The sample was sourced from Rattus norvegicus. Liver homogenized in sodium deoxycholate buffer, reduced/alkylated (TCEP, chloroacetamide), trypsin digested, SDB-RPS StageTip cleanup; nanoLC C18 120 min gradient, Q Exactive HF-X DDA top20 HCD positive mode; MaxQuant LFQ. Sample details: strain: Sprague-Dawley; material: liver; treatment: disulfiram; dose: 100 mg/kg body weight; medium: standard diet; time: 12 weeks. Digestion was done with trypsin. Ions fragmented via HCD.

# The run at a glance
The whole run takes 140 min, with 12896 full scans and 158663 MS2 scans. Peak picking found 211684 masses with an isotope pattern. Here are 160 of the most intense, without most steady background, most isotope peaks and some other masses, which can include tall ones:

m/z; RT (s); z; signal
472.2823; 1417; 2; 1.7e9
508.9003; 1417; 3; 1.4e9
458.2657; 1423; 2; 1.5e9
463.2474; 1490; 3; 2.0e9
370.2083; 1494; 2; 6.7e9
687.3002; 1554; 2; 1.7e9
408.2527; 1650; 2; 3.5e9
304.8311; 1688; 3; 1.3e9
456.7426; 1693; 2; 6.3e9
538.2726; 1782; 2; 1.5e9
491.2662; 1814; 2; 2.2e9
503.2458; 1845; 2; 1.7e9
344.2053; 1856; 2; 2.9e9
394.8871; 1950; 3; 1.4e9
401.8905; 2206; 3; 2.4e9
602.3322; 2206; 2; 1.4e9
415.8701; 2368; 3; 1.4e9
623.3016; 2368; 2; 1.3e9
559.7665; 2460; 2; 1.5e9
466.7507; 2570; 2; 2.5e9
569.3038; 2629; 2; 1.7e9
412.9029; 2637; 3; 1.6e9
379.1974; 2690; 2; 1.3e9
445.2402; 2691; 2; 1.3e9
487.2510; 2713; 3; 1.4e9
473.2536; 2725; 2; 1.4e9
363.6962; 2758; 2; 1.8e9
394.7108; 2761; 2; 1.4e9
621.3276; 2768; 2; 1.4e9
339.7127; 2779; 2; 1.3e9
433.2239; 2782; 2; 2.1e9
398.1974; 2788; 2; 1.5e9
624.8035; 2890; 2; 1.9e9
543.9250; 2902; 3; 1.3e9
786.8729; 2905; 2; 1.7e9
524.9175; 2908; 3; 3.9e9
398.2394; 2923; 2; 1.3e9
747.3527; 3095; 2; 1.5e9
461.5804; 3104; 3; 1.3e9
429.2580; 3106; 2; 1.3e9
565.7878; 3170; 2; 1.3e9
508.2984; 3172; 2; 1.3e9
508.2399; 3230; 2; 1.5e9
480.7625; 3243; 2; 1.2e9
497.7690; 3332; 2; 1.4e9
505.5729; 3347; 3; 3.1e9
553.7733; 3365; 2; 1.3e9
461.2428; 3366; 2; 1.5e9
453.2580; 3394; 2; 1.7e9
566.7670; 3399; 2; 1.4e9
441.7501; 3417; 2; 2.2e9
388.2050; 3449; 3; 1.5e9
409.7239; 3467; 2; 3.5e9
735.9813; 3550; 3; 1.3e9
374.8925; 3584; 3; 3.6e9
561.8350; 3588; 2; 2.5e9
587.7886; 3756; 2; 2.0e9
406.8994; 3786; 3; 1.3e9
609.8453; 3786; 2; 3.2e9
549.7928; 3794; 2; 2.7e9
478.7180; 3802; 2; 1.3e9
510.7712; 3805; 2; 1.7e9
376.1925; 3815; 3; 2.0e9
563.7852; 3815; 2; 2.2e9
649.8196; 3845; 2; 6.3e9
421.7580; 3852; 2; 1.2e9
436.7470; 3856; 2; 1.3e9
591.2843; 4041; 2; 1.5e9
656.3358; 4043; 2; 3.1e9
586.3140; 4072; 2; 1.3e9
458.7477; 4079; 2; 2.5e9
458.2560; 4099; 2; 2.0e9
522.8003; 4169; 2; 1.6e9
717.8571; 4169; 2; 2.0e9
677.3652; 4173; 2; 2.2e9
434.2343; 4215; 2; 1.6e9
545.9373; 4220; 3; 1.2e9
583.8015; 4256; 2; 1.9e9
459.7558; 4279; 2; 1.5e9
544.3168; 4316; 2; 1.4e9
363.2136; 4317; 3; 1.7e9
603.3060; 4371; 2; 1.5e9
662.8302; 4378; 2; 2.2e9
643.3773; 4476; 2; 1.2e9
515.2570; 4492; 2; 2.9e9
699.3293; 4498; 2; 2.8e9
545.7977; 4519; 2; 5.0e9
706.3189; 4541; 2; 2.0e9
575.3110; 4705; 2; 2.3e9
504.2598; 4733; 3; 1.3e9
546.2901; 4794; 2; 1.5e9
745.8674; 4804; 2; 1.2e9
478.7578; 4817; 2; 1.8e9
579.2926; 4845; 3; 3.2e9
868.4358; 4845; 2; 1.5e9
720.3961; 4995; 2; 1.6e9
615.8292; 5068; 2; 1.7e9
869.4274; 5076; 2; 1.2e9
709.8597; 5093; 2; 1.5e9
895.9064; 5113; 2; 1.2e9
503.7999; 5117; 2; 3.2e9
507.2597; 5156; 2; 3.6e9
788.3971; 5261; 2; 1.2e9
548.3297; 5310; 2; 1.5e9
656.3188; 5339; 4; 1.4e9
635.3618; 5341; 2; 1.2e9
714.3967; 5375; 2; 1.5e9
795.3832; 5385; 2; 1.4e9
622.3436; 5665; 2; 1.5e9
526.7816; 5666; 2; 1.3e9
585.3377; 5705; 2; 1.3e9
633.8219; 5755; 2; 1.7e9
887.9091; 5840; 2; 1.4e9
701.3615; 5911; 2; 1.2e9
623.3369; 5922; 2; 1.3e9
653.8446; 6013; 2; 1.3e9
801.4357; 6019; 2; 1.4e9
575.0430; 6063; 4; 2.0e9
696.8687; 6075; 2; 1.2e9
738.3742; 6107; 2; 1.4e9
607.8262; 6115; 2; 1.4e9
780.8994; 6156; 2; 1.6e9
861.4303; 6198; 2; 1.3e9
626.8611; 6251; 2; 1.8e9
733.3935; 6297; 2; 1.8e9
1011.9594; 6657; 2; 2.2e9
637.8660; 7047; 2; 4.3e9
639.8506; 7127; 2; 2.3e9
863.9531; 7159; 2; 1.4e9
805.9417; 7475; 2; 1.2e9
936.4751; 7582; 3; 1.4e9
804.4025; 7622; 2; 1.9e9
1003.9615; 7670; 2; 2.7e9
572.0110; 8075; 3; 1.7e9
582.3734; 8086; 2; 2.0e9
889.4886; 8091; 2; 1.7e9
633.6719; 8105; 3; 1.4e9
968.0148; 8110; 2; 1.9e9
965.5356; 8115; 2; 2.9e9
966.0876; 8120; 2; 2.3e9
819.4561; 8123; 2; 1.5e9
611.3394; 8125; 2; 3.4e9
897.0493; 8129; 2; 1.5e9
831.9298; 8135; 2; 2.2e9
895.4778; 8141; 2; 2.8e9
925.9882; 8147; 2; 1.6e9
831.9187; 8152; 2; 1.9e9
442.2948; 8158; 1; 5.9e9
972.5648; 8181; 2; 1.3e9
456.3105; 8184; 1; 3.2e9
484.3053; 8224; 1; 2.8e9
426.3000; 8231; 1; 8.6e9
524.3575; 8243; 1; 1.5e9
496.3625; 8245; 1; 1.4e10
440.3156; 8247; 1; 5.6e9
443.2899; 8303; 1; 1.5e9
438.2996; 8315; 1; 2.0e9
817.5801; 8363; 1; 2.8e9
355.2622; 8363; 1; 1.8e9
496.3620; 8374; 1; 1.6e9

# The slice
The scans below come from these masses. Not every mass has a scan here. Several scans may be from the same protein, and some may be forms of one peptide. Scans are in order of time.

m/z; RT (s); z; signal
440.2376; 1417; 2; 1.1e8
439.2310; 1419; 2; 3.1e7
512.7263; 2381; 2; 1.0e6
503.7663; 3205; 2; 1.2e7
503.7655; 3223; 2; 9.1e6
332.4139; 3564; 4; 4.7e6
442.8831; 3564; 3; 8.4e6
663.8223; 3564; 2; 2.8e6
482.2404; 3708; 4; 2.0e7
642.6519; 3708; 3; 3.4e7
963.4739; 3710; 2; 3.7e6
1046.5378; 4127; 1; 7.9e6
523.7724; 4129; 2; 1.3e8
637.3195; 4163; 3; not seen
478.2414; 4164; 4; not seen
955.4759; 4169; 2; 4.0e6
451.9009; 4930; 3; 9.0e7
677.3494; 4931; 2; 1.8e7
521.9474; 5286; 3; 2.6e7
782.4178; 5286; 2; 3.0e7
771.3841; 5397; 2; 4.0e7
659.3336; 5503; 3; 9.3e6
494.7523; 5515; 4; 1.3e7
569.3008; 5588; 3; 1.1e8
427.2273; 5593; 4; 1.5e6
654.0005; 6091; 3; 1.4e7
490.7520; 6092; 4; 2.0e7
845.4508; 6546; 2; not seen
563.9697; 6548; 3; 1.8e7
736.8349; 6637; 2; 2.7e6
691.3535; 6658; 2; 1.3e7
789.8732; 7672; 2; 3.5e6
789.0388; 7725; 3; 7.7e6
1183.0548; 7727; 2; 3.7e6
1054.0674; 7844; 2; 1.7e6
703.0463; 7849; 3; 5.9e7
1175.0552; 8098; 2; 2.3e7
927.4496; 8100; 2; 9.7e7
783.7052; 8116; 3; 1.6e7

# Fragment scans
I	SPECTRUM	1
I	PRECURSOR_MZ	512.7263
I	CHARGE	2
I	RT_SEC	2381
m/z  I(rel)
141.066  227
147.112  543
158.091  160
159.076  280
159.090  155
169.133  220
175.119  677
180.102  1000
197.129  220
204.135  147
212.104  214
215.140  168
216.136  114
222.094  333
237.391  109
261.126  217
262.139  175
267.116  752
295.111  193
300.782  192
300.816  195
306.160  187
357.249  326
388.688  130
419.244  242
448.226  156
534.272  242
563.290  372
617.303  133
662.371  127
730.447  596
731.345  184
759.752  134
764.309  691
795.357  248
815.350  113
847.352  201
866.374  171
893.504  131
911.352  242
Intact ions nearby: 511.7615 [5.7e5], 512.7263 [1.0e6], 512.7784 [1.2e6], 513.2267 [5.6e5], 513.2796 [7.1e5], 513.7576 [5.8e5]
Suggested sequence: LM[+15.9949]SDNWDK
Estimated confidence: secure
Ion assignments:
- 147.112: y1
- 159.090: imm. W
- 197.129: b2-CH4SO
- 261.126: b2
- 262.139: y2
- 847.352: y7-CH4SO
- 911.352: y7

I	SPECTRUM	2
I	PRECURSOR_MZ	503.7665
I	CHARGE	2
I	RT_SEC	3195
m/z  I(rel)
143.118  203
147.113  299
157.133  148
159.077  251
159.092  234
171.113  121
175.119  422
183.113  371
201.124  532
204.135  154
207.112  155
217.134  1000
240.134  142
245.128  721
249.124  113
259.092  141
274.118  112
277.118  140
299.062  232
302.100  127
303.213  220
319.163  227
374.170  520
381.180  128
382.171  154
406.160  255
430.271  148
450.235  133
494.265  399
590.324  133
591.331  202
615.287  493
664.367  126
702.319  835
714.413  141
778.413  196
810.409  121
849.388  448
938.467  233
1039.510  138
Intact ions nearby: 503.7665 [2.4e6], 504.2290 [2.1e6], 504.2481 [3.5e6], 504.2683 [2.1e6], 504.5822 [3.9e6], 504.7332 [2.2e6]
Suggested sequence: EVNGILM[+15.9949]SK
Estimated confidence: secure
Ion assignments:
- 147.113: y1
- 201.124: a2
- 381.180: y3
- 382.171: b4-H2O
- 494.265: y4
- 590.324: y5-NH3
- 664.367: y6
- 714.413: y7-CH4SO
- 778.413: y7

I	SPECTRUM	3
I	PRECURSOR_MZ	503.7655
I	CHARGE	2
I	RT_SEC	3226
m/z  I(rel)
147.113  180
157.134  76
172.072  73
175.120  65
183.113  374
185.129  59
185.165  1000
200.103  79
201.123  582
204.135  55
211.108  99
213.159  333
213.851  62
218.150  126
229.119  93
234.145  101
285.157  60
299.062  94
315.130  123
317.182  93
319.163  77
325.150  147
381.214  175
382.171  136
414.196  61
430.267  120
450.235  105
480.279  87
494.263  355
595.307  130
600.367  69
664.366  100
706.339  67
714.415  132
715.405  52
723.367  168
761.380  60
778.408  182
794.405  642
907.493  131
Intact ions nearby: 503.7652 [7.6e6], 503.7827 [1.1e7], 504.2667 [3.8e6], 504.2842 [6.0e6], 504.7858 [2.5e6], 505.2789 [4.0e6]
The same precursor as scan 2. Recurring here: that scan's y1, y4, y6 and y7.
Suggested sequence: EVNGILM[+15.9949]SK
Estimated confidence: secure
Ion assignments:
- 147.113: y1
- 201.123: a2
- 211.108: b2-H2O
- 229.119: b2
- 234.145: y2
- 285.157: internal NGI
- 317.182: y3-CH4SO
- 325.150: b3-H2O
- 382.171: b4-H2O
- 430.267: y4-CH4SO
- 494.263: y4
- 600.367: y6-CH4SO
- 664.366: y6
- 714.415: y7-CH4SO
- 761.380: y7-NH3
- 778.408: y7

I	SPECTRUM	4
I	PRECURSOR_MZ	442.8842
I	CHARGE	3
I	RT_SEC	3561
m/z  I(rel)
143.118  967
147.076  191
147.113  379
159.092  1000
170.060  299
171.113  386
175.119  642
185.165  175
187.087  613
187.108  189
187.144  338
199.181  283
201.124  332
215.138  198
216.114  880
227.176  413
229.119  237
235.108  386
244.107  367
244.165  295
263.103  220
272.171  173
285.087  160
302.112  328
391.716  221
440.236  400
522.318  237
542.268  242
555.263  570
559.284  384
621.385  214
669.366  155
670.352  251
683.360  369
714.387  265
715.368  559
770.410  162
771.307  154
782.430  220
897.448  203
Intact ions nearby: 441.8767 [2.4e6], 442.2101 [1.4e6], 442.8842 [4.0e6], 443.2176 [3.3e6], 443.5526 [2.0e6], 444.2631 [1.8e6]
Suggested sequence: GWWDVKDQHR
Estimated confidence: secure
Ion assignments:
- 159.092: imm. W
- 175.119: y1
- 216.114: a2
- 244.107: b2
- 391.716: y6++
- 440.236: y3
- 542.268: y8++
- 555.263: y4
- 683.360: y5
- 782.430: y6
- 897.448: y7

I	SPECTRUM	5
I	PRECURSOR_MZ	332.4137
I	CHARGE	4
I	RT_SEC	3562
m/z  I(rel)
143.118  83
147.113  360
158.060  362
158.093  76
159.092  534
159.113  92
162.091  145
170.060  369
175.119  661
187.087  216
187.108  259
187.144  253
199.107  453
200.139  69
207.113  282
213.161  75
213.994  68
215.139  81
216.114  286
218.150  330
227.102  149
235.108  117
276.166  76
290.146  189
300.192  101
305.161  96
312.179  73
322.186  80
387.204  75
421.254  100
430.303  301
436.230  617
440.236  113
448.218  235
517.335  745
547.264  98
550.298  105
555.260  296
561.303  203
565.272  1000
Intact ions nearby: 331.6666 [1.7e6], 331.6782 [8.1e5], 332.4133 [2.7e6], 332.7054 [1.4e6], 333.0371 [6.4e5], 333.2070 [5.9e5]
Same neutral mass as scan 4, in a different charge state and at about the same time. Shared peaks include that scan's y1, y3 and y4.
Suggested sequence: GWWDVKDQHR
Estimated confidence: probable
Ion assignments:
- 158.093: y1-NH3
- 159.092: imm. W
- 175.119: y1
- 216.114: a2
- 312.179: y2
- 440.236: y3
- 555.260: y4

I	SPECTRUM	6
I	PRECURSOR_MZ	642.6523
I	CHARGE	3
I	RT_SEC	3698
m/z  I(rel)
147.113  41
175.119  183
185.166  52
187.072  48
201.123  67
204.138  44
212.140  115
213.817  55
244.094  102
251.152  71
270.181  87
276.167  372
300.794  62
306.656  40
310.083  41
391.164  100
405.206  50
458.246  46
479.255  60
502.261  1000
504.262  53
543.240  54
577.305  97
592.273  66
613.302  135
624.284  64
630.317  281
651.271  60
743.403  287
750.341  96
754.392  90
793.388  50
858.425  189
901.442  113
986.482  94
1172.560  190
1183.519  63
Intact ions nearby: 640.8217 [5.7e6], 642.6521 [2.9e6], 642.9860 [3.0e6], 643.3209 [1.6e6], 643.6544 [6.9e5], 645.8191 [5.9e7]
Suggested sequence: M[+15.9949]KDLHLGEQDLQPETR
Estimated confidence: secure
Ion assignments:
- 175.119: y1
- 187.072: internal GE
- 212.140: b2-CH4SO
- 244.094: internal QD
- 251.152: internal LH
- 276.167: y2
- 306.656: y5-H2O++
- 391.164: b3
- 405.206: y3
- 502.261: y4
- 577.305: b5-CH4SO
- 592.273: b10++
- 613.302: y5-NH3
- 624.284: b5-NH3
- 630.317: y5
- 743.403: y6
- 754.392: b6
- 793.388: b7-H2O
- 858.425: y7
- 986.482: y8
- 1172.560: y10
- 1183.519: b10

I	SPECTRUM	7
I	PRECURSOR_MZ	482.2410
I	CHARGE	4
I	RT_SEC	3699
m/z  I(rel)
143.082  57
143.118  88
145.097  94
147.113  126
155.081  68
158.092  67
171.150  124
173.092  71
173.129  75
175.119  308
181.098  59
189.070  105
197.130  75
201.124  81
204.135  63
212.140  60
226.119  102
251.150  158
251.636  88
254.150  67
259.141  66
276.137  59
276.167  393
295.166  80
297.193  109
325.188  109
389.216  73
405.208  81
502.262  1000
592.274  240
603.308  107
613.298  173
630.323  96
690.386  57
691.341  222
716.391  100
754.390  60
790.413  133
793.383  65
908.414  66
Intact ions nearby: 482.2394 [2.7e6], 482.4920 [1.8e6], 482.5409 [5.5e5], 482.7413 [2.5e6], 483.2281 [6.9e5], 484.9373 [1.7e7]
Same neutral mass as scan 6, at another charge and at about the same time. The peaks in common include that scan's b6, b10++, y1, y2, y3, y4 and y5.
Suggested sequence: M[+15.9949]KDLHLGEQDLQPETR
Estimated confidence: secure
Ion assignments:
- 158.092: y1-NH3
- 175.119: y1
- 212.140: b2-CH4SO
- 226.119: internal QP
- 251.150: internal LH
- 251.636: y4++
- 259.141: y2-NH3
- 276.137: b2
- 276.167: y2
- 405.208: y3
- 502.262: y4
- 592.274: b10++
- 613.298: y5-NH3
- 630.323: y5
- 754.390: b6

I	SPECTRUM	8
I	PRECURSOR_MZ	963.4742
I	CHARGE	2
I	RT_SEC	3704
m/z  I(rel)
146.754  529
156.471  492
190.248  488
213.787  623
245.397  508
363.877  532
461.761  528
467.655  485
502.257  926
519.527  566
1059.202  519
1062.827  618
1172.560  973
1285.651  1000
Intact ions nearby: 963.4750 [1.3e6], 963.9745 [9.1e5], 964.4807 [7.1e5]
Suggested sequence: M[+15.9949]KDLHLGEQDLQPETR
Estimated confidence: uncertain
Ion assignments:
- 502.257: y4
- 1172.560: y10
- 1285.651: y11

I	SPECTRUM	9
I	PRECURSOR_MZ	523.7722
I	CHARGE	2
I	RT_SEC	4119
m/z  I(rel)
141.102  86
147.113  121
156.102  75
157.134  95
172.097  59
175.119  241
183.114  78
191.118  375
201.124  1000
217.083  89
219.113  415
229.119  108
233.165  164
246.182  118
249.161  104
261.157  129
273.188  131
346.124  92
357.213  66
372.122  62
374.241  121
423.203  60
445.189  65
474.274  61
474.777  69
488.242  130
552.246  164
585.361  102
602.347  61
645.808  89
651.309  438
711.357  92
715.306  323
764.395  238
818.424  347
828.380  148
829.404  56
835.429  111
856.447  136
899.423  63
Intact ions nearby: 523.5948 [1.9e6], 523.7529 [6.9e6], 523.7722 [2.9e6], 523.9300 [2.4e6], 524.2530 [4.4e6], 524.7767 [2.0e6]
Suggested sequence: DISEEVLNK
Estimated confidence: secure
Ion assignments:
- 147.113: y1
- 201.124: a2
- 229.119: b2
- 261.157: y2
- 346.124: internal SEE
- 357.213: y3-NH3
- 374.241: y3
- 445.189: b4
- 602.347: y5
- 818.424: y7

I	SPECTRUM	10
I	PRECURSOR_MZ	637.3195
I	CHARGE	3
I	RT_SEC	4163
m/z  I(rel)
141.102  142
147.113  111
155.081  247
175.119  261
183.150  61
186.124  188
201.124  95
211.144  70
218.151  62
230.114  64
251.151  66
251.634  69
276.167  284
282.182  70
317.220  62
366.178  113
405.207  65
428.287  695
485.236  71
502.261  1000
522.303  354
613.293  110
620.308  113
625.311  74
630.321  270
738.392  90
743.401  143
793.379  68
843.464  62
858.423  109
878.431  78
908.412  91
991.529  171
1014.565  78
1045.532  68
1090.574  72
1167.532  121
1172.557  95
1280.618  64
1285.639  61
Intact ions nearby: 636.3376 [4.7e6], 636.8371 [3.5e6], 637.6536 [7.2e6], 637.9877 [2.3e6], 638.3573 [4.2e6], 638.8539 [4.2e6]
Relative to scan 7, the neutral mass is about 16.00 Da lighter. Recurring here: scan 7's y1, y2, y3, y4, y4++ and y5. Moved by the same mass: scan 7's b6 to 738.392.
Suggested sequence: MKDLHLGEQDLQPETR
Estimated confidence: secure
Ion assignments:
- 175.119: y1
- 251.151: internal LH
- 251.634: y4++
- 276.167: y2
- 366.178: internal DLH
- 405.207: y3
- 485.236: y4-NH3
- 502.261: y4
- 613.293: y5-NH3
- 625.311: b5
- 630.321: y5
- 738.392: b6
- 743.401: y6
- 858.423: y7
- 1167.532: b10
- 1172.557: y10
- 1280.618: b11
- 1285.639: y11

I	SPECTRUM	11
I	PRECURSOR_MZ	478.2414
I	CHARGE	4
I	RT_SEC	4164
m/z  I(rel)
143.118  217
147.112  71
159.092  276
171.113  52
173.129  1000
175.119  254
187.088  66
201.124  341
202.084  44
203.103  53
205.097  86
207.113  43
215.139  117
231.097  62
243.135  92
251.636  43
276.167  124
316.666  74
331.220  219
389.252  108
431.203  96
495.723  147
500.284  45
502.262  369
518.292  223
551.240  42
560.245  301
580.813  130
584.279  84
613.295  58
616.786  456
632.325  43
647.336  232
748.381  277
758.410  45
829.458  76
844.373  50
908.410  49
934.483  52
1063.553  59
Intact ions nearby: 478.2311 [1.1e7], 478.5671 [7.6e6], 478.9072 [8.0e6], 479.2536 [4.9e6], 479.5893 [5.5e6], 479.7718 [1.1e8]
The same neutral mass as scan 10, in a different charge state and at about the same time. Recurring here: scan 10's y1, y2, y4 and y4++.
Suggested sequence: MKDLHLGEQDLQPETR
Estimated confidence: probable
Ion assignments:
- 175.119: y1
- 251.636: y4++
- 276.167: y2
- 502.262: y4
- 584.279: b10++
- 613.295: y5-NH3

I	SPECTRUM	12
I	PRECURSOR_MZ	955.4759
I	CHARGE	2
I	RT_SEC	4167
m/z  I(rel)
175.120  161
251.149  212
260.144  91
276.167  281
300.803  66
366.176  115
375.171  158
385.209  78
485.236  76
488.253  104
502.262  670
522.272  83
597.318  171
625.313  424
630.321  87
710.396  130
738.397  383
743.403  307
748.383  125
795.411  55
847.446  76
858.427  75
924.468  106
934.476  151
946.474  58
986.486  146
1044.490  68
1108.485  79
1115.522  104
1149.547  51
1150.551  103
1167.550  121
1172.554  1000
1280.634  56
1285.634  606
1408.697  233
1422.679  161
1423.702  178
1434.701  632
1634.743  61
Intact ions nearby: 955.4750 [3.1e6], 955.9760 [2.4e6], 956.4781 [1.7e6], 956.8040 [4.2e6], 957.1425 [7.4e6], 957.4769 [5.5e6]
The same neutral mass as scan 10, in a different charge state and at about the same time. Shared peaks include that scan's y1, y2, y4, y5, y6, y7, y10 and y11.
Suggested sequence: MKDLHLGEQDLQPETR
Estimated confidence: secure
Ion assignments:
- 175.120: y1
- 251.149: internal LH
- 260.144: b2
- 276.167: y2
- 366.176: internal DLH
- 375.171: b3
- 485.236: y4-NH3
- 488.253: b4
- 502.262: y4
- 597.318: a5
- 625.313: b5
- 630.321: y5
- 738.397: b6
- 743.403: y6
- 795.411: b7
- 858.427: y7
- 924.468: b8
- 946.474: precursor-H2O++
- 986.486: y8
- 1115.522: y9
- 1149.547: b10-H2O
- 1167.550: b10
- 1172.554: y10
- 1280.634: b11
- 1285.634: y11
- 1408.697: b12
- 1422.679: y12

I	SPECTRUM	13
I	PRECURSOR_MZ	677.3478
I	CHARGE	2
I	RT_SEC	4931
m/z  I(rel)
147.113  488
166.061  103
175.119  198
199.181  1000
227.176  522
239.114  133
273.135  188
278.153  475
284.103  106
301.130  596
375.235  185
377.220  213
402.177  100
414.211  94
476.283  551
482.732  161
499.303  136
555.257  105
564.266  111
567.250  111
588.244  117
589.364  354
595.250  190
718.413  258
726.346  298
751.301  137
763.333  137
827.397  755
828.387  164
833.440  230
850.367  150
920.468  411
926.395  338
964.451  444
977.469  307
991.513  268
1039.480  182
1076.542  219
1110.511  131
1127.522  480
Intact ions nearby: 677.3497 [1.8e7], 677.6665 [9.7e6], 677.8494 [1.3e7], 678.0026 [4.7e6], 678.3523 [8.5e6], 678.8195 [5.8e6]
Suggested sequence: IIYHTSFDVMK
Estimated confidence: secure
Ion assignments:
- 147.113: y1
- 199.181: a2
- 227.176: b2
- 239.114: internal HT
- 273.135: internal YH-CO
- 278.153: y2
- 301.130: internal YH
- 377.220: y3
- 402.177: internal YHT
- 414.211: internal IYH
- 482.732: y8++
- 555.257: y9-H2O++
- 564.266: y9++
- 726.346: y6
- 827.397: y7
- 964.451: y8
- 977.469: b8
- 1076.542: b9
- 1127.522: y9
Probably co-isolated: VNDEHPAYLASDEITTVR (3+, m/z 677.33): y1 175.119, y3 375.235, y4 476.283, y5 589.364, b5 595.250, y6 718.413, b7 763.333, y7 833.440, y8 920.468, b8 926.395, b9 1039.480

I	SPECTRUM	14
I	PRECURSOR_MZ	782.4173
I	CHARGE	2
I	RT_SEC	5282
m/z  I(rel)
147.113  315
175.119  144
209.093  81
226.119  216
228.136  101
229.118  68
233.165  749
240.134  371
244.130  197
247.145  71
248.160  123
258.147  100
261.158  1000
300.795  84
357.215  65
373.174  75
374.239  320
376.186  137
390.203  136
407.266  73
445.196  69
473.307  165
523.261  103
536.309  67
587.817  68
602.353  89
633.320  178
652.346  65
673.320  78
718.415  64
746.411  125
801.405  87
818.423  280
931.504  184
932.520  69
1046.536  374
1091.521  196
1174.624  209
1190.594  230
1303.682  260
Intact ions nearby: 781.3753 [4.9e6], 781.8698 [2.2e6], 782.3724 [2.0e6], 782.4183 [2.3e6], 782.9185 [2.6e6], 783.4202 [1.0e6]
Against scan 9, this peptide measures about 517.29 Da heavier. The peaks in common include scan 9's y1, y3, y5 and y7. Shifted by that mass: scan 9's b2 to 746.411 (b6 here).
Suggested sequence: FLEKDISEEVLNK
Estimated confidence: secure
Ion assignments:
- 147.113: y1
- 228.136: internal LN
- 229.118: internal DI
- 233.165: a2
- 240.134: internal EK-H2O
- 244.130: y2-NH3
- 258.147: internal EK
- 261.158: b2
- 357.215: y3-NH3
- 373.174: internal EKD
- 374.239: y3
- 390.203: b3
- 473.307: y4
- 587.817: y10++
- 602.353: y5
- 633.320: b5
- 652.346: b11++
- 718.415: a6
- 746.411: b6
- 801.405: y7-NH3
- 818.423: y7
- 931.504: y8
- 1046.536: y9
- 1091.521: b9
- 1174.624: y10
- 1190.594: b10
- 1303.682: b11

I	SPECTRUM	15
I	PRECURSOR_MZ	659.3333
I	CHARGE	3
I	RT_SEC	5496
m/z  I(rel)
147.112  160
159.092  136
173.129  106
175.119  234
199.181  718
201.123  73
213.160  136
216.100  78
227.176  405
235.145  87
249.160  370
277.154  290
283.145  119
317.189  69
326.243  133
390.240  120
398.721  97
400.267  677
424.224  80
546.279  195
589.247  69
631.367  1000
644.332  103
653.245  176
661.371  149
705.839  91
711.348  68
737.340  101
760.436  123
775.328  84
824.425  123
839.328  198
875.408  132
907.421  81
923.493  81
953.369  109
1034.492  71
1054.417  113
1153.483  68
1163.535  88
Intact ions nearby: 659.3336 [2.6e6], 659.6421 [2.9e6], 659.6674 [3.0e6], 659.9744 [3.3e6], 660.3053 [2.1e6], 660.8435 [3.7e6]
Suggested sequence: ILYLFYEDM[+15.9949]KEDPKR
Estimated confidence: secure
Ion assignments:
- 175.119: y1
- 199.181: a2
- 227.176: b2
- 390.240: b3
- 400.267: y3
- 424.224: internal YLF
- 644.332: y5
- 737.340: y11++
- 875.408: y13++
- 1034.492: y8
- 1163.535: y9

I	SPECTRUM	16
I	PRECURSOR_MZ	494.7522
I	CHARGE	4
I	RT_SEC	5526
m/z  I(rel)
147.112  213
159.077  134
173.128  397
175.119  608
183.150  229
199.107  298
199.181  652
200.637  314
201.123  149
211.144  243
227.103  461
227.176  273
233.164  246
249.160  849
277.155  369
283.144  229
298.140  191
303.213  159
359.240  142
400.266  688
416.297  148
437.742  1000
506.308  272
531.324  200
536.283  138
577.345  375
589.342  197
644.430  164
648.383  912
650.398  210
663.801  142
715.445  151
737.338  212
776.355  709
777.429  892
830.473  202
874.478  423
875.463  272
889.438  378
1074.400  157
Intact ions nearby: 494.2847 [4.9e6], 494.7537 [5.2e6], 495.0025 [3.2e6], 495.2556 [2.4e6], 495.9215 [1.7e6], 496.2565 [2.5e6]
Same neutral mass as scan 15, in a different charge state and at about the same time. Recurring here: that scan's b2, y1, y3 and y11++.
Suggested sequence: ILYLFYEDM[+15.9949]KEDPKR
Estimated confidence: probable
Ion assignments:
- 175.119: y1
- 199.181: a2
- 200.637: y3++
- 227.176: b2
- 303.213: y2
- 400.266: y3
- 663.801: y10++
- 737.338: y11++
Probably co-isolated: LPEAAFLAR (2+, m/z 494.28): b2 211.144, y3 359.240, y4 506.308, y5 577.345, y6 648.383, y7 777.429, y8 874.478

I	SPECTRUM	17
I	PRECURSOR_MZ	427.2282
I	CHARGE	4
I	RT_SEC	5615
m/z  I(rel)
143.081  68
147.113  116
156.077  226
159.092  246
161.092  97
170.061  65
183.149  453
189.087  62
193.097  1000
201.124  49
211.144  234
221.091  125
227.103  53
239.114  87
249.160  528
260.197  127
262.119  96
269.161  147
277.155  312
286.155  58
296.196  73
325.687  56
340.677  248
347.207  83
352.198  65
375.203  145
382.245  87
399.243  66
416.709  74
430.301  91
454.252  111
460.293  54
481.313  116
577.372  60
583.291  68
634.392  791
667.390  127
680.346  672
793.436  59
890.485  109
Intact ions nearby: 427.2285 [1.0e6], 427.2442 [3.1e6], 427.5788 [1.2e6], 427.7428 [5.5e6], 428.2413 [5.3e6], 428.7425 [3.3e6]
Suggested sequence: THLPVHM[+15.9949]LPPSFWK
Estimated confidence: favoured
Could also be: THLPVHMLPPSFW[+15.9949]K [outside chance]
Localization is not certain.
Ion assignments (best match):
- 147.113: y1
- 159.092: imm. W
- 239.114: b2
- 352.198: b3
- 416.709: b7++

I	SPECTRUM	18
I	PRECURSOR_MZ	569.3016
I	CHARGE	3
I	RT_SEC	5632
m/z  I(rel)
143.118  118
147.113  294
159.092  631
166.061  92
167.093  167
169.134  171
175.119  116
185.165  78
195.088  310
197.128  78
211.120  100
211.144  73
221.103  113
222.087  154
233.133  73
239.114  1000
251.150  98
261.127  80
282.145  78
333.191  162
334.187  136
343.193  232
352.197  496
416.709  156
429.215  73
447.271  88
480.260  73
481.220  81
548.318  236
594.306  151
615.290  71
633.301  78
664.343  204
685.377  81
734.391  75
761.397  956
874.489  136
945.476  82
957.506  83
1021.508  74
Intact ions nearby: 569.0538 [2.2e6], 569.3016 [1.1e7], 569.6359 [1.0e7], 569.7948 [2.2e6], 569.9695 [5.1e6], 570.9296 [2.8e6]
Suggested sequence: THLPVHM[+15.9949]LPPSFWK
Estimated confidence: secure
Ion assignments:
- 147.113: y1
- 159.092: imm. W
- 169.134: internal PV-CO
- 197.128: internal PV
- 211.120: a2
- 211.144: internal LP
- 221.103: b2-H2O
- 233.133: internal M[+15.9949]L-CO
- 239.114: b2
- 251.150: internal HL
- 261.127: internal M[+15.9949]L
- 282.145: internal PPS
- 333.191: y2
- 334.187: b3-H2O
- 343.193: b6++
- 352.197: b3
- 416.709: b7++
- 429.215: internal PPSF
- 447.271: internal HLPV
- 480.260: y3
- 481.220: internal PVHM[+15.9949]
- 548.318: b5
- 594.306: internal PVHM[+15.9949]L
- 615.290: internal PPSFW
- 664.343: y5
- 685.377: b6
- 734.391: y12++
- 761.397: y6
- 1021.508: y8

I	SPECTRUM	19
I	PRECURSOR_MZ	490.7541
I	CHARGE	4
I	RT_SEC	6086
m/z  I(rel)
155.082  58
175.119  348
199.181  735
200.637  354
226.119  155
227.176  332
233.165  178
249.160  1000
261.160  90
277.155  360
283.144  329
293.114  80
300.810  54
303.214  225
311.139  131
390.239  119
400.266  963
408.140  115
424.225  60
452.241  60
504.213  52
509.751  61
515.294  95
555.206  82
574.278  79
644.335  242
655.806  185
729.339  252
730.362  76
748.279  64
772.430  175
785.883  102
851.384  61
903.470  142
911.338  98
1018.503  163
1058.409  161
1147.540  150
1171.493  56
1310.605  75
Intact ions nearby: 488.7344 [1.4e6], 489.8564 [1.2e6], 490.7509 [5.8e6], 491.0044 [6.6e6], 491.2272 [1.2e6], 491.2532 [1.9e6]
Against scan 15, the neutral mass is about 15.99 Da lighter. Recurring here: scan 15's b2, b3, y1, y3 and y5. Moved by the same mass, divided by the ion's charge: scan 15's y8 to 1018.503, y9 to 1147.540, y11++ to 729.339.
Suggested sequence: ILYLFYEDMKEDPKR
Estimated confidence: secure
Ion assignments:
- 175.119: y1
- 199.181: a2
- 200.637: y3++
- 227.176: b2
- 233.165: internal LF-CO
- 249.160: internal LY-CO
- 261.160: internal LF
- 277.155: internal LY
- 283.144: internal FY-CO
- 293.114: internal YE
- 303.214: y2
- 311.139: internal FY
- 390.239: b3
- 400.266: y3
- 408.140: internal YED
- 424.225: internal YLF
- 452.241: y7++
- 504.213: internal EDMK
- 509.751: y8++
- 515.294: y4
- 555.206: internal FYED
- 574.278: y9++
- 644.335: y5
- 655.806: y10++
- 729.339: y11++
- 772.430: y6
- 785.883: y12++
- 903.470: y7
- 1018.503: y8
- 1147.540: y9
- 1310.605: y10

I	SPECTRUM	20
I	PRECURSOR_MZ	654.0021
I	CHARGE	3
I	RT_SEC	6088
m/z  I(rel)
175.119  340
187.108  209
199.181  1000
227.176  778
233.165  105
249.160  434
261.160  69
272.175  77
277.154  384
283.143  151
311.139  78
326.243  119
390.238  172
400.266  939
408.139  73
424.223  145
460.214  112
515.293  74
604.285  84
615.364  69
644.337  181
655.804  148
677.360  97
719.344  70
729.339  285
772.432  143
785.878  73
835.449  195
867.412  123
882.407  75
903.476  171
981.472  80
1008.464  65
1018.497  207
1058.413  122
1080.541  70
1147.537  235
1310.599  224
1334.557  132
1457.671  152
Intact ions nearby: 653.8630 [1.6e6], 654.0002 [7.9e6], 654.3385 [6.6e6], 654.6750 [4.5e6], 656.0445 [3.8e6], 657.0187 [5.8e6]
Same neutral mass as scan 19, in a different charge state and at about the same time. The peaks in common include that scan's y6, y7, y8, y9, y10, y10++, y11++ and y12++.
Suggested sequence: ILYLFYEDMKEDPKR
Estimated confidence: secure
Ion assignments:
- 175.119: y1
- 199.181: a2
- 227.176: b2
- 233.165: internal LF-CO
- 249.160: internal LY-CO
- 261.160: internal LF
- 277.154: internal LY
- 283.143: internal FY-CO
- 311.139: internal FY
- 390.238: b3
- 400.266: y3
- 408.139: internal YED
- 424.223: internal YLF
- 515.293: y4
- 644.337: y5
- 655.804: y10++
- 729.339: y11++
- 772.432: y6
- 785.878: y12++
- 867.412: y13++
- 903.476: y7
- 1018.497: y8
- 1147.537: y9
- 1310.599: y10
- 1457.671: y11

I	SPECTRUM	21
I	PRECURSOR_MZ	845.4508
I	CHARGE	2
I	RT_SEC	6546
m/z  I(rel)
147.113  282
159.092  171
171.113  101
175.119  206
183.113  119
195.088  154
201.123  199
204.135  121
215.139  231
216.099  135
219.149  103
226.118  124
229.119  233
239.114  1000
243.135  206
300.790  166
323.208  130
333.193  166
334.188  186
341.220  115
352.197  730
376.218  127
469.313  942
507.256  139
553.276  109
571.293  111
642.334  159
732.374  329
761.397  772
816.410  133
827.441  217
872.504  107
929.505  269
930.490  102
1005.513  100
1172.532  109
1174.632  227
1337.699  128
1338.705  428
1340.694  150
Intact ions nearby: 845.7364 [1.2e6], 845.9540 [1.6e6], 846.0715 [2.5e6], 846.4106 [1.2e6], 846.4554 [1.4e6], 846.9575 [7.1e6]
Relative to scan 18, this peptide measures about 16.00 Da lighter. Shared peaks include scan 18's b2, b3, y1, y2 and y6. Shifted by that mass: that scan's y8 to 1005.513.
Suggested sequence: THLPVHMLPPSFWK
Estimated confidence: secure
Ion assignments:
- 147.113: y1
- 159.092: imm. W
- 239.114: b2
- 333.193: y2
- 334.188: b3-H2O
- 352.197: b3
- 761.397: y6
- 816.410: b7
- 929.505: b8
- 1005.513: y8
- 1338.705: y11

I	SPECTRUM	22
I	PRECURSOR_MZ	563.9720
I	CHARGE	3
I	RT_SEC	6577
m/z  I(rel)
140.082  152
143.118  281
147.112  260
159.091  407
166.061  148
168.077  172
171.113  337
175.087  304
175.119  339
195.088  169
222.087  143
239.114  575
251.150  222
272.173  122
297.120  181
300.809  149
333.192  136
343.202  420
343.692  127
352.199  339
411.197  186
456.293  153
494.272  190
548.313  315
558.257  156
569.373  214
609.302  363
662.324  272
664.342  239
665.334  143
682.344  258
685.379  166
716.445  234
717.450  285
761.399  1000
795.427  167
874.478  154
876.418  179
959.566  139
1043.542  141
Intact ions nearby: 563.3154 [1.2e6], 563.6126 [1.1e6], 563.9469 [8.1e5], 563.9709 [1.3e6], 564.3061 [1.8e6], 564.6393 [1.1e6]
The same neutral mass as scan 21, in a different charge state. The peaks in common include scan 21's b2, b3, y1, y2 and y6.
Suggested sequence: THLPVHMLPPSFWK
Estimated confidence: secure
Ion assignments:
- 147.112: y1
- 159.091: imm. W
- 239.114: b2
- 333.192: y2
- 352.199: b3
- 548.313: b5
- 664.342: y5
- 685.379: b6
- 761.399: y6
- 874.478: y7

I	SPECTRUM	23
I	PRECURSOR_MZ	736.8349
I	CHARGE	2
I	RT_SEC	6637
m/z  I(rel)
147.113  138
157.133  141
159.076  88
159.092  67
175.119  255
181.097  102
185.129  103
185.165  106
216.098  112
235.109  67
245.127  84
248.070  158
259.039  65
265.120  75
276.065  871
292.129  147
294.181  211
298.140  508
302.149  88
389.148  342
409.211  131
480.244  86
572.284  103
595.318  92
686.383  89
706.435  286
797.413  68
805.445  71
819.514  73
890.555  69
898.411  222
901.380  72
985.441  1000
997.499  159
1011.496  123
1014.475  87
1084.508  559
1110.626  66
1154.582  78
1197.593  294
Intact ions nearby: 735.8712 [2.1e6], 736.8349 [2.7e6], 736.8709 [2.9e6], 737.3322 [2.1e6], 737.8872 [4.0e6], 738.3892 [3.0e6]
Suggested sequence: DC[+57.0215]LVSYYYFSR
Estimated confidence: probable
Ion assignments:
- 175.119: y1
- 235.109: internal FS
- 245.127: y2-NH3
- 248.070: a2
- 276.065: b2
- 389.148: b3
- 572.284: y4
- 898.411: y6
- 901.380: b7
- 985.441: y7
- 1084.508: y8
- 1197.593: y9

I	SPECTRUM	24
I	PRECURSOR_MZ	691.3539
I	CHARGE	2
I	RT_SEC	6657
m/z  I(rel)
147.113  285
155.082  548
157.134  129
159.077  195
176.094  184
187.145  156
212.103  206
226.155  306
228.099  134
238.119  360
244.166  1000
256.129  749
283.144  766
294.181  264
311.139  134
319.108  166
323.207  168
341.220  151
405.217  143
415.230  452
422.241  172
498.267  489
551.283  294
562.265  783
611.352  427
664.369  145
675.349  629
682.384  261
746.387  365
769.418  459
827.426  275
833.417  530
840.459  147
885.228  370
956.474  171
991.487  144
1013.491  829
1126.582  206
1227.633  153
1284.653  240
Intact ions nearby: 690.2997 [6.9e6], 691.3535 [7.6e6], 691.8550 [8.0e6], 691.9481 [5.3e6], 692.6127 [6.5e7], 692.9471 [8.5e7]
Suggested sequence: PGTLGEYIEQFK
Estimated confidence: secure
Ion assignments:
- 147.113: y1
- 155.082: b2
- 238.119: b3-H2O
- 256.129: b3
- 294.181: y2
- 405.217: y3-NH3
- 422.241: y3
- 551.283: y4
- 664.369: y5
- 827.426: y6
- 956.474: y7
- 1013.491: y8
- 1126.582: y9
- 1227.633: y10
- 1284.653: y11

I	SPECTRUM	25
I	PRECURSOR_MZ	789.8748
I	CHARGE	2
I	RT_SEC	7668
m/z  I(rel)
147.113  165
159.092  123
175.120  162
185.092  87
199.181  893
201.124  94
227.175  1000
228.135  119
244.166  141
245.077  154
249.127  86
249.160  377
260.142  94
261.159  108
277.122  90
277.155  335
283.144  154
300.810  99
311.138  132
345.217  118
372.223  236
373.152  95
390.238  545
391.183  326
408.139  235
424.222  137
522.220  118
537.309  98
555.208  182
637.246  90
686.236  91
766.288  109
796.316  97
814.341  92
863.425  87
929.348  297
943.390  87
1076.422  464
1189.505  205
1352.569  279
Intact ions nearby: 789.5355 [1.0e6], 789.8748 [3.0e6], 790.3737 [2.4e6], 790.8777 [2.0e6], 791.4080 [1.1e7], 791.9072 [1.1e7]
Compared with scan 20, the neutral mass is about 381.25 Da lighter. The peaks in common include scan 20's b2 and b3. Shifted by that mass: that scan's y6 to 391.183 (y3 here), y7 to 522.220 (y4 here), y8 to 637.246 (y5 here), y9 to 766.288 (y6 here), y10 to 929.348 (y7 here).
Suggested sequence: ILYLFYEDMKED
Estimated confidence: secure
Ion assignments:
- 199.181: a2
- 227.175: b2
- 245.077: y2-H2O
- 249.160: internal LY-CO
- 260.142: internal MK
- 261.159: internal LF
- 277.155: internal LY
- 283.144: internal FY-CO
- 311.138: internal FY
- 372.223: b3-H2O
- 390.238: b3
- 391.183: y3
- 408.139: internal YED
- 424.222: internal YLF
- 522.220: y4
- 537.309: internal LYLF
- 555.208: internal FYED
- 637.246: y5
- 766.288: y6
- 929.348: y7
- 1076.422: y8
- 1189.505: y9
- 1352.569: y10

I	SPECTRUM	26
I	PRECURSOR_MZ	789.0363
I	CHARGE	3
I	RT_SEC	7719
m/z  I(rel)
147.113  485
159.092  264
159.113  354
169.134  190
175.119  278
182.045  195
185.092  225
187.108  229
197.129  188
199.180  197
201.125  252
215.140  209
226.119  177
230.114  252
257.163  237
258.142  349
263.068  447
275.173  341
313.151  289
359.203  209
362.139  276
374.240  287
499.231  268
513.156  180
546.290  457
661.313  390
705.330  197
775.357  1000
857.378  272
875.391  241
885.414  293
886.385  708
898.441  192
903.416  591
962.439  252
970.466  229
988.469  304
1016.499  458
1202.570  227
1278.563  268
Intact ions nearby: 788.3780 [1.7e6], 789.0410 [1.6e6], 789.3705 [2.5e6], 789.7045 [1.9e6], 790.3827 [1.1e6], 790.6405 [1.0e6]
Suggested sequence: AGTTWTQEIVDM[+15.9949]IQNDGDVQK
Estimated confidence: secure
Ion assignments:
- 147.113: y1
- 159.092: imm. W
- 230.114: b3
- 257.163: y2-H2O
- 258.142: y2-NH3
- 263.068: internal DM[+15.9949]
- 275.173: y2
- 313.151: b4-H2O
- 362.139: internal VDM[+15.9949]
- 374.240: y3
- 499.231: b5-H2O
- 546.290: y5
- 661.313: y6
- 775.357: y7
- 857.378: b8-H2O
- 875.391: b8
- 885.414: y8-H2O
- 886.385: y8-NH3
- 903.416: y8
- 970.466: b9-H2O
- 988.469: b9
- 1016.499: y9
- 1202.570: b11
- 1278.563: y11

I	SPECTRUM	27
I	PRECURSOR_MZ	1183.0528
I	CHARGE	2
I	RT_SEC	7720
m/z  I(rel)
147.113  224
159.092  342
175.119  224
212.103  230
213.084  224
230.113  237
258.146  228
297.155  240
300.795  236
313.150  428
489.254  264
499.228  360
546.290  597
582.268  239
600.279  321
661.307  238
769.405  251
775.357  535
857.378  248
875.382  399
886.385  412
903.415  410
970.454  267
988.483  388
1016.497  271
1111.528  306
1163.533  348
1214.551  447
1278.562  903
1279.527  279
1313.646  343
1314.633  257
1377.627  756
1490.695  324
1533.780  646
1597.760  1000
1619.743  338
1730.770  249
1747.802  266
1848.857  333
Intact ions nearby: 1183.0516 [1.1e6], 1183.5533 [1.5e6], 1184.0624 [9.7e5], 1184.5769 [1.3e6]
Same neutral mass as scan 26, at another charge and at about the same time. The peaks in common include scan 26's b9, y1, y5, y6, y7, y8, y9 and y11.
Suggested sequence: AGTTWTQEIVDM[+15.9949]IQNDGDVQK
Estimated confidence: secure
Ion assignments:
- 147.113: y1
- 159.092: imm. W
- 212.103: b3-H2O
- 230.113: b3
- 258.146: y2-NH3
- 313.150: b4-H2O
- 499.228: b5-H2O
- 546.290: y5
- 582.268: y10++
- 600.279: b6-H2O
- 661.307: y6
- 775.357: y7
- 857.378: b8-H2O
- 875.382: b8
- 886.385: y8-NH3
- 903.415: y8
- 970.454: b9-H2O
- 988.483: b9
- 1016.497: y9
- 1163.533: y10
- 1278.562: y11
- 1377.627: y12
- 1490.695: y13
- 1619.743: y14
- 1730.770: y15-NH3
- 1747.802: y15
- 1848.857: y16

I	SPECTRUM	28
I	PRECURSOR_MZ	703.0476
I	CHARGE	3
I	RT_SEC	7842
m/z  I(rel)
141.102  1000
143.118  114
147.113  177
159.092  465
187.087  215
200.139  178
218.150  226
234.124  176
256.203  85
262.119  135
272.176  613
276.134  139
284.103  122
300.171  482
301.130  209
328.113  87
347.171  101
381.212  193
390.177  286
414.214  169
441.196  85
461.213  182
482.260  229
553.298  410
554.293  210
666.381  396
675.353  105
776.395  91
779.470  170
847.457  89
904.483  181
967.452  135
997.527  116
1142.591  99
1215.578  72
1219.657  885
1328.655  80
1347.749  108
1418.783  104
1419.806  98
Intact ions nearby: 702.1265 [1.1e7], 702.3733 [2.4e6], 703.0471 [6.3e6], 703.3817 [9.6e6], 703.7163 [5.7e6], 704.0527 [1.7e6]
Suggested sequence: IWNFQAKPDDLLIATYAK
Estimated confidence: secure
Ion assignments:
- 147.113: y1
- 159.092: imm. W
- 200.139: y2-H2O
- 218.150: y2
- 234.124: internal NF-CO
- 262.119: internal NF
- 272.176: a2
- 276.134: internal FQ
- 300.171: b2
- 301.130: internal WN
- 328.113: internal PDD
- 347.171: internal FQA
- 381.212: y3
- 390.177: internal NFQ
- 414.214: b3
- 441.196: internal PDDL
- 461.213: internal NFQA
- 482.260: y4
- 553.298: y5
- 666.381: y6
- 779.470: y7
- 847.457: y15++
- 904.483: y16++
- 997.527: y17++
- 1215.578: b10
- 1219.657: y11
- 1328.655: b11
- 1347.749: y12
- 1418.783: y13

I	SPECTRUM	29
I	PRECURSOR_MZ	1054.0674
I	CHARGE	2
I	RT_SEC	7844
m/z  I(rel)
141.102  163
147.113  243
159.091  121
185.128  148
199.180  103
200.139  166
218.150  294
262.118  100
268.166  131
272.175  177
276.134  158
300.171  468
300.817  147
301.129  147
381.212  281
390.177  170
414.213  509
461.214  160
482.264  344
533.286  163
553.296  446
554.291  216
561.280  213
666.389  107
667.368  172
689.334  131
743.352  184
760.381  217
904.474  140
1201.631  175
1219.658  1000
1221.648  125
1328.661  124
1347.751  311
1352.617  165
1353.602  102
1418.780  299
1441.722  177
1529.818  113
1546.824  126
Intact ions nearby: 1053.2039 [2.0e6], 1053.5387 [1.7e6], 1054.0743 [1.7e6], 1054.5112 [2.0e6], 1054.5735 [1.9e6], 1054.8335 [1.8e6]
The same neutral mass as scan 28, at another charge and at about the same time. Shared peaks include scan 28's y3, y4, y5, y6, y11, y12, y13 and y16++.
Suggested sequence: IWNFQAKPDDLLIATYAK
Estimated confidence: secure
Ion assignments:
- 147.113: y1
- 159.091: imm. W
- 185.128: internal IA
- 200.139: y2-H2O
- 218.150: y2
- 262.118: internal NF
- 272.175: a2
- 276.134: internal FQ
- 300.171: b2
- 301.129: internal WN
- 381.212: y3
- 390.177: internal NFQ
- 414.213: b3
- 461.214: internal NFQA
- 482.264: y4
- 533.286: a4
- 553.296: y5
- 561.280: b4
- 666.389: y6
- 667.368: internal PDDLLI
- 689.334: b5
- 743.352: b6-NH3
- 760.381: b6
- 904.474: y16++
- 1201.631: y11-H2O
- 1219.658: y11
- 1328.661: b11
- 1347.751: y12
- 1418.780: y13
- 1441.722: b12
- 1529.818: y14-NH3
- 1546.824: y14

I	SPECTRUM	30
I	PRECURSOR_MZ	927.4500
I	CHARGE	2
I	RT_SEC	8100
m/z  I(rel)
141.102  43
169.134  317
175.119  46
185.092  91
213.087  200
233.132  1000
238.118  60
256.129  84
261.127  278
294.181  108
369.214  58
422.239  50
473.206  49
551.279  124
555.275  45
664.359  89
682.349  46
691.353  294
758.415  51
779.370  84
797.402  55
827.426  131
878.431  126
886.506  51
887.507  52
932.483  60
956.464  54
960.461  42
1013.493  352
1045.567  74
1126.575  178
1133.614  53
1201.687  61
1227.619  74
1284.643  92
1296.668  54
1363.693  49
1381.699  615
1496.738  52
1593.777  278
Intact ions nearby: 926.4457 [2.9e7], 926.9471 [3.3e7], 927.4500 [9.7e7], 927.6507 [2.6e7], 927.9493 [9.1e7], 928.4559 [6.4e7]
Against scan 24, the neutral mass is about 472.19 Da heavier. Recurring here: scan 24's y4, y5, y6, y7, y8, y9, y10 and y11.
Suggested sequence: M[+15.9949]LPDPGTLGEYIEQFK
Estimated confidence: secure
Ion assignments:
- 185.092: internal PD-CO
- 213.087: internal PD
- 233.132: a2
- 238.118: internal PGT-H2O
- 256.129: internal PGT
- 261.127: b2
- 294.181: y2
- 369.214: internal PGTL
- 422.239: y3
- 473.206: b4
- 551.279: y4
- 555.275: y9-NH3++
- 664.359: y5
- 682.349: y12-H2O++
- 691.353: y12++
- 827.426: y6
- 956.464: y7
- 1013.493: y8
- 1126.575: y9
- 1227.619: y10
- 1284.643: y11
- 1363.693: y12-H2O
- 1381.699: y12
- 1496.738: y13
- 1593.777: y14

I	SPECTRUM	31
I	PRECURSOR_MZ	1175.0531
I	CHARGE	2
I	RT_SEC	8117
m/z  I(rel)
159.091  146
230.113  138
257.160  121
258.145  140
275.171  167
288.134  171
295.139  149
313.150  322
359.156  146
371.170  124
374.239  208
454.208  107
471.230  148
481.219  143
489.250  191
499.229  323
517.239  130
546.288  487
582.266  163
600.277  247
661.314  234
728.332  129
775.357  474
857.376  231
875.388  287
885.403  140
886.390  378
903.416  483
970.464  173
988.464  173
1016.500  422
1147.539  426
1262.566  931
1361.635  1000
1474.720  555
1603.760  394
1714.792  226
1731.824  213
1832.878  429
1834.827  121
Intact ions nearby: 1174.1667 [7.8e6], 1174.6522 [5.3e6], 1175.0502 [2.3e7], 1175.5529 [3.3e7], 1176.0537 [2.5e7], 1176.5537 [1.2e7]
Relative to scan 26, this peptide measures about 16.00 Da lighter. Shared peaks include scan 26's b9, y2, y3, y5, y6, y7, y8 and y9. Shifted by that mass: scan 26's y11 to 1262.566.
Suggested sequence: AGTTWTQEIVDMIQNDGDVQK
Estimated confidence: secure
Ion assignments:
- 159.091: imm. W
- 230.113: b3
- 257.160: y2-H2O
- 258.145: y2-NH3
- 275.171: y2
- 288.134: internal TW
- 313.150: b4-H2O
- 359.156: internal TQE
- 374.239: y3
- 499.229: b5-H2O
- 517.239: b5
- 546.288: y5
- 600.277: b6-H2O
- 661.314: y6
- 728.332: b7-H2O
- 775.357: y7
- 857.376: b8-H2O
- 875.388: b8
- 885.403: y8-H2O
- 886.390: y8-NH3
- 903.416: y8
- 970.464: b9-H2O
- 988.464: b9
- 1016.500: y9
- 1147.539: y10
- 1262.566: y11
- 1361.635: y12
- 1474.720: y13
- 1603.760: y14
- 1714.792: y15-NH3
- 1731.824: y15
- 1832.878: y16

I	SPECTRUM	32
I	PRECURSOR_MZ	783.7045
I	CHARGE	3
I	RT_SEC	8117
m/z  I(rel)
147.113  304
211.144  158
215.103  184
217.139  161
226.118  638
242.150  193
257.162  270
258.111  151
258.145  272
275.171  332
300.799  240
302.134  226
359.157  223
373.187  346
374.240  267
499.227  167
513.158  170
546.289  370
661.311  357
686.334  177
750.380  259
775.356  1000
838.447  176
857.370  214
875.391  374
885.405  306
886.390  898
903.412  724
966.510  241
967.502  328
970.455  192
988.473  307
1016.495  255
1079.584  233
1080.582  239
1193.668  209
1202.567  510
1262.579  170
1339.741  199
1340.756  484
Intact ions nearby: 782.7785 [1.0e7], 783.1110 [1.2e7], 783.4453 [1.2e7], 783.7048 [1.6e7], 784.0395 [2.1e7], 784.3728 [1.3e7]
The same neutral mass as scan 31, in a different charge state and at about the same time. The peaks in common include that scan's y2, y3, y5, y6, y7, y8, y9 and y11.
Suggested sequence: AGTTWTQEIVDMIQNDGDVQK
Estimated confidence: secure
Ion assignments:
- 147.113: y1
- 215.103: internal VD
- 242.150: internal IQ
- 257.162: y2-H2O
- 258.145: y2-NH3
- 275.171: y2
- 359.157: internal TQE
- 373.187: internal MIQ
- 374.240: y3
- 499.227: b5-H2O
- 546.289: y5
- 661.311: y6
- 775.356: y7
- 857.370: b8-H2O
- 875.391: b8
- 885.405: y8-H2O
- 886.390: y8-NH3
- 903.412: y8
- 970.455: b9-H2O
- 988.473: b9
- 1016.495: y9
- 1202.567: b11
- 1262.579: y11

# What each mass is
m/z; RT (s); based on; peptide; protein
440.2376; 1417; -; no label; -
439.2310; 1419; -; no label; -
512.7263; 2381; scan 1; LM[+15.9949]SDNWDK; Sult1c1
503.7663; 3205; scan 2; EVNGILM[+15.9949]SK; Sult1c1
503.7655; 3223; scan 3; EVNGILM[+15.9949]SK; Sult1c1
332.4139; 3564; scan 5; GWWDVKDQHR; Sult1c1
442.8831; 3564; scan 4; GWWDVKDQHR; Sult1c1
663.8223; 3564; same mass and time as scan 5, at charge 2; GWWDVKDQHR; Sult1c1
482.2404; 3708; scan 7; M[+15.9949]KDLHLGEQDLQPETR; Sult1c1
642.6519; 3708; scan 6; M[+15.9949]KDLHLGEQDLQPETR; Sult1c1
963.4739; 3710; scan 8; M[+15.9949]KDLHLGEQDLQPETR (uncertain); Sult1c1, if the peptide is right
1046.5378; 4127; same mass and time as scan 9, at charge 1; DISEEVLNK; Sult1c1
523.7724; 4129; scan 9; DISEEVLNK; Sult1c1
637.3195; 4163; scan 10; MKDLHLGEQDLQPETR; Sult1c1
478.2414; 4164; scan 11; MKDLHLGEQDLQPETR; Sult1c1
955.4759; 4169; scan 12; MKDLHLGEQDLQPETR; Sult1c1
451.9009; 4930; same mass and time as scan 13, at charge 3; IIYHTSFDVMK; Sult1c1
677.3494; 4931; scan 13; IIYHTSFDVMK; Sult1c1
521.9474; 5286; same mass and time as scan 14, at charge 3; FLEKDISEEVLNK; Sult1c1
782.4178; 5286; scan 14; FLEKDISEEVLNK; Sult1c1
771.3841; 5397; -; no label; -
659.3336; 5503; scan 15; ILYLFYEDM[+15.9949]KEDPKR; Sult1c1
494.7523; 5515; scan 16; ILYLFYEDM[+15.9949]KEDPKR; Sult1c1
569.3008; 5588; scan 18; THLPVHM[+15.9949]LPPSFWK; Sult1c1
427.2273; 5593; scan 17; THLPVHM[+15.9949]LPPSFWK (site uncertain); Sult1c1
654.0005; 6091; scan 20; ILYLFYEDMKEDPKR; Sult1c1
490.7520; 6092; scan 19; ILYLFYEDMKEDPKR; Sult1c1
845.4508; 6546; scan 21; THLPVHMLPPSFWK; Sult1c1
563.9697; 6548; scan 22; THLPVHMLPPSFWK; Sult1c1
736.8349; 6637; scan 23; DC[+57.0215]LVSYYYFSR; Sult1c1
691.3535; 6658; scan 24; PGTLGEYIEQFK; Sult1c1
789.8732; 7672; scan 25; ILYLFYEDMKED; Sult1c1 (or a close relative)
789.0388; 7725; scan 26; AGTTWTQEIVDM[+15.9949]IQNDGDVQK; Sult1c1
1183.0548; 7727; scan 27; AGTTWTQEIVDM[+15.9949]IQNDGDVQK; Sult1c1
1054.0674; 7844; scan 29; IWNFQAKPDDLLIATYAK; Sult1c1
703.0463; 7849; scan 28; IWNFQAKPDDLLIATYAK; Sult1c1
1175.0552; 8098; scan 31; AGTTWTQEIVDMIQNDGDVQK; Sult1c1
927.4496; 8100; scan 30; M[+15.9949]LPDPGTLGEYIEQFK; Sult1c1
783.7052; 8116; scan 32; AGTTWTQEIVDMIQNDGDVQK; Sult1c1

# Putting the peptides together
- Scans 1, 2, 3, 4, 5, 6, 7, 9, 10, 11, 12, 13, 14, 15, 16, 17, 18, 19, 20, 21, 22, 23, 24, 25, 26, 27, 28, 29, 30, 31 and 32: 15 peptides of Sulfotransferase 1C1 (Sult1c1, P50237). These scans cover residues 6-77, 116-129, 143-153, 157-172, 187-211 and 219-242 of its 304 residues. 1 of the peptides could also come from a close relative. Scan 8 may belong here too.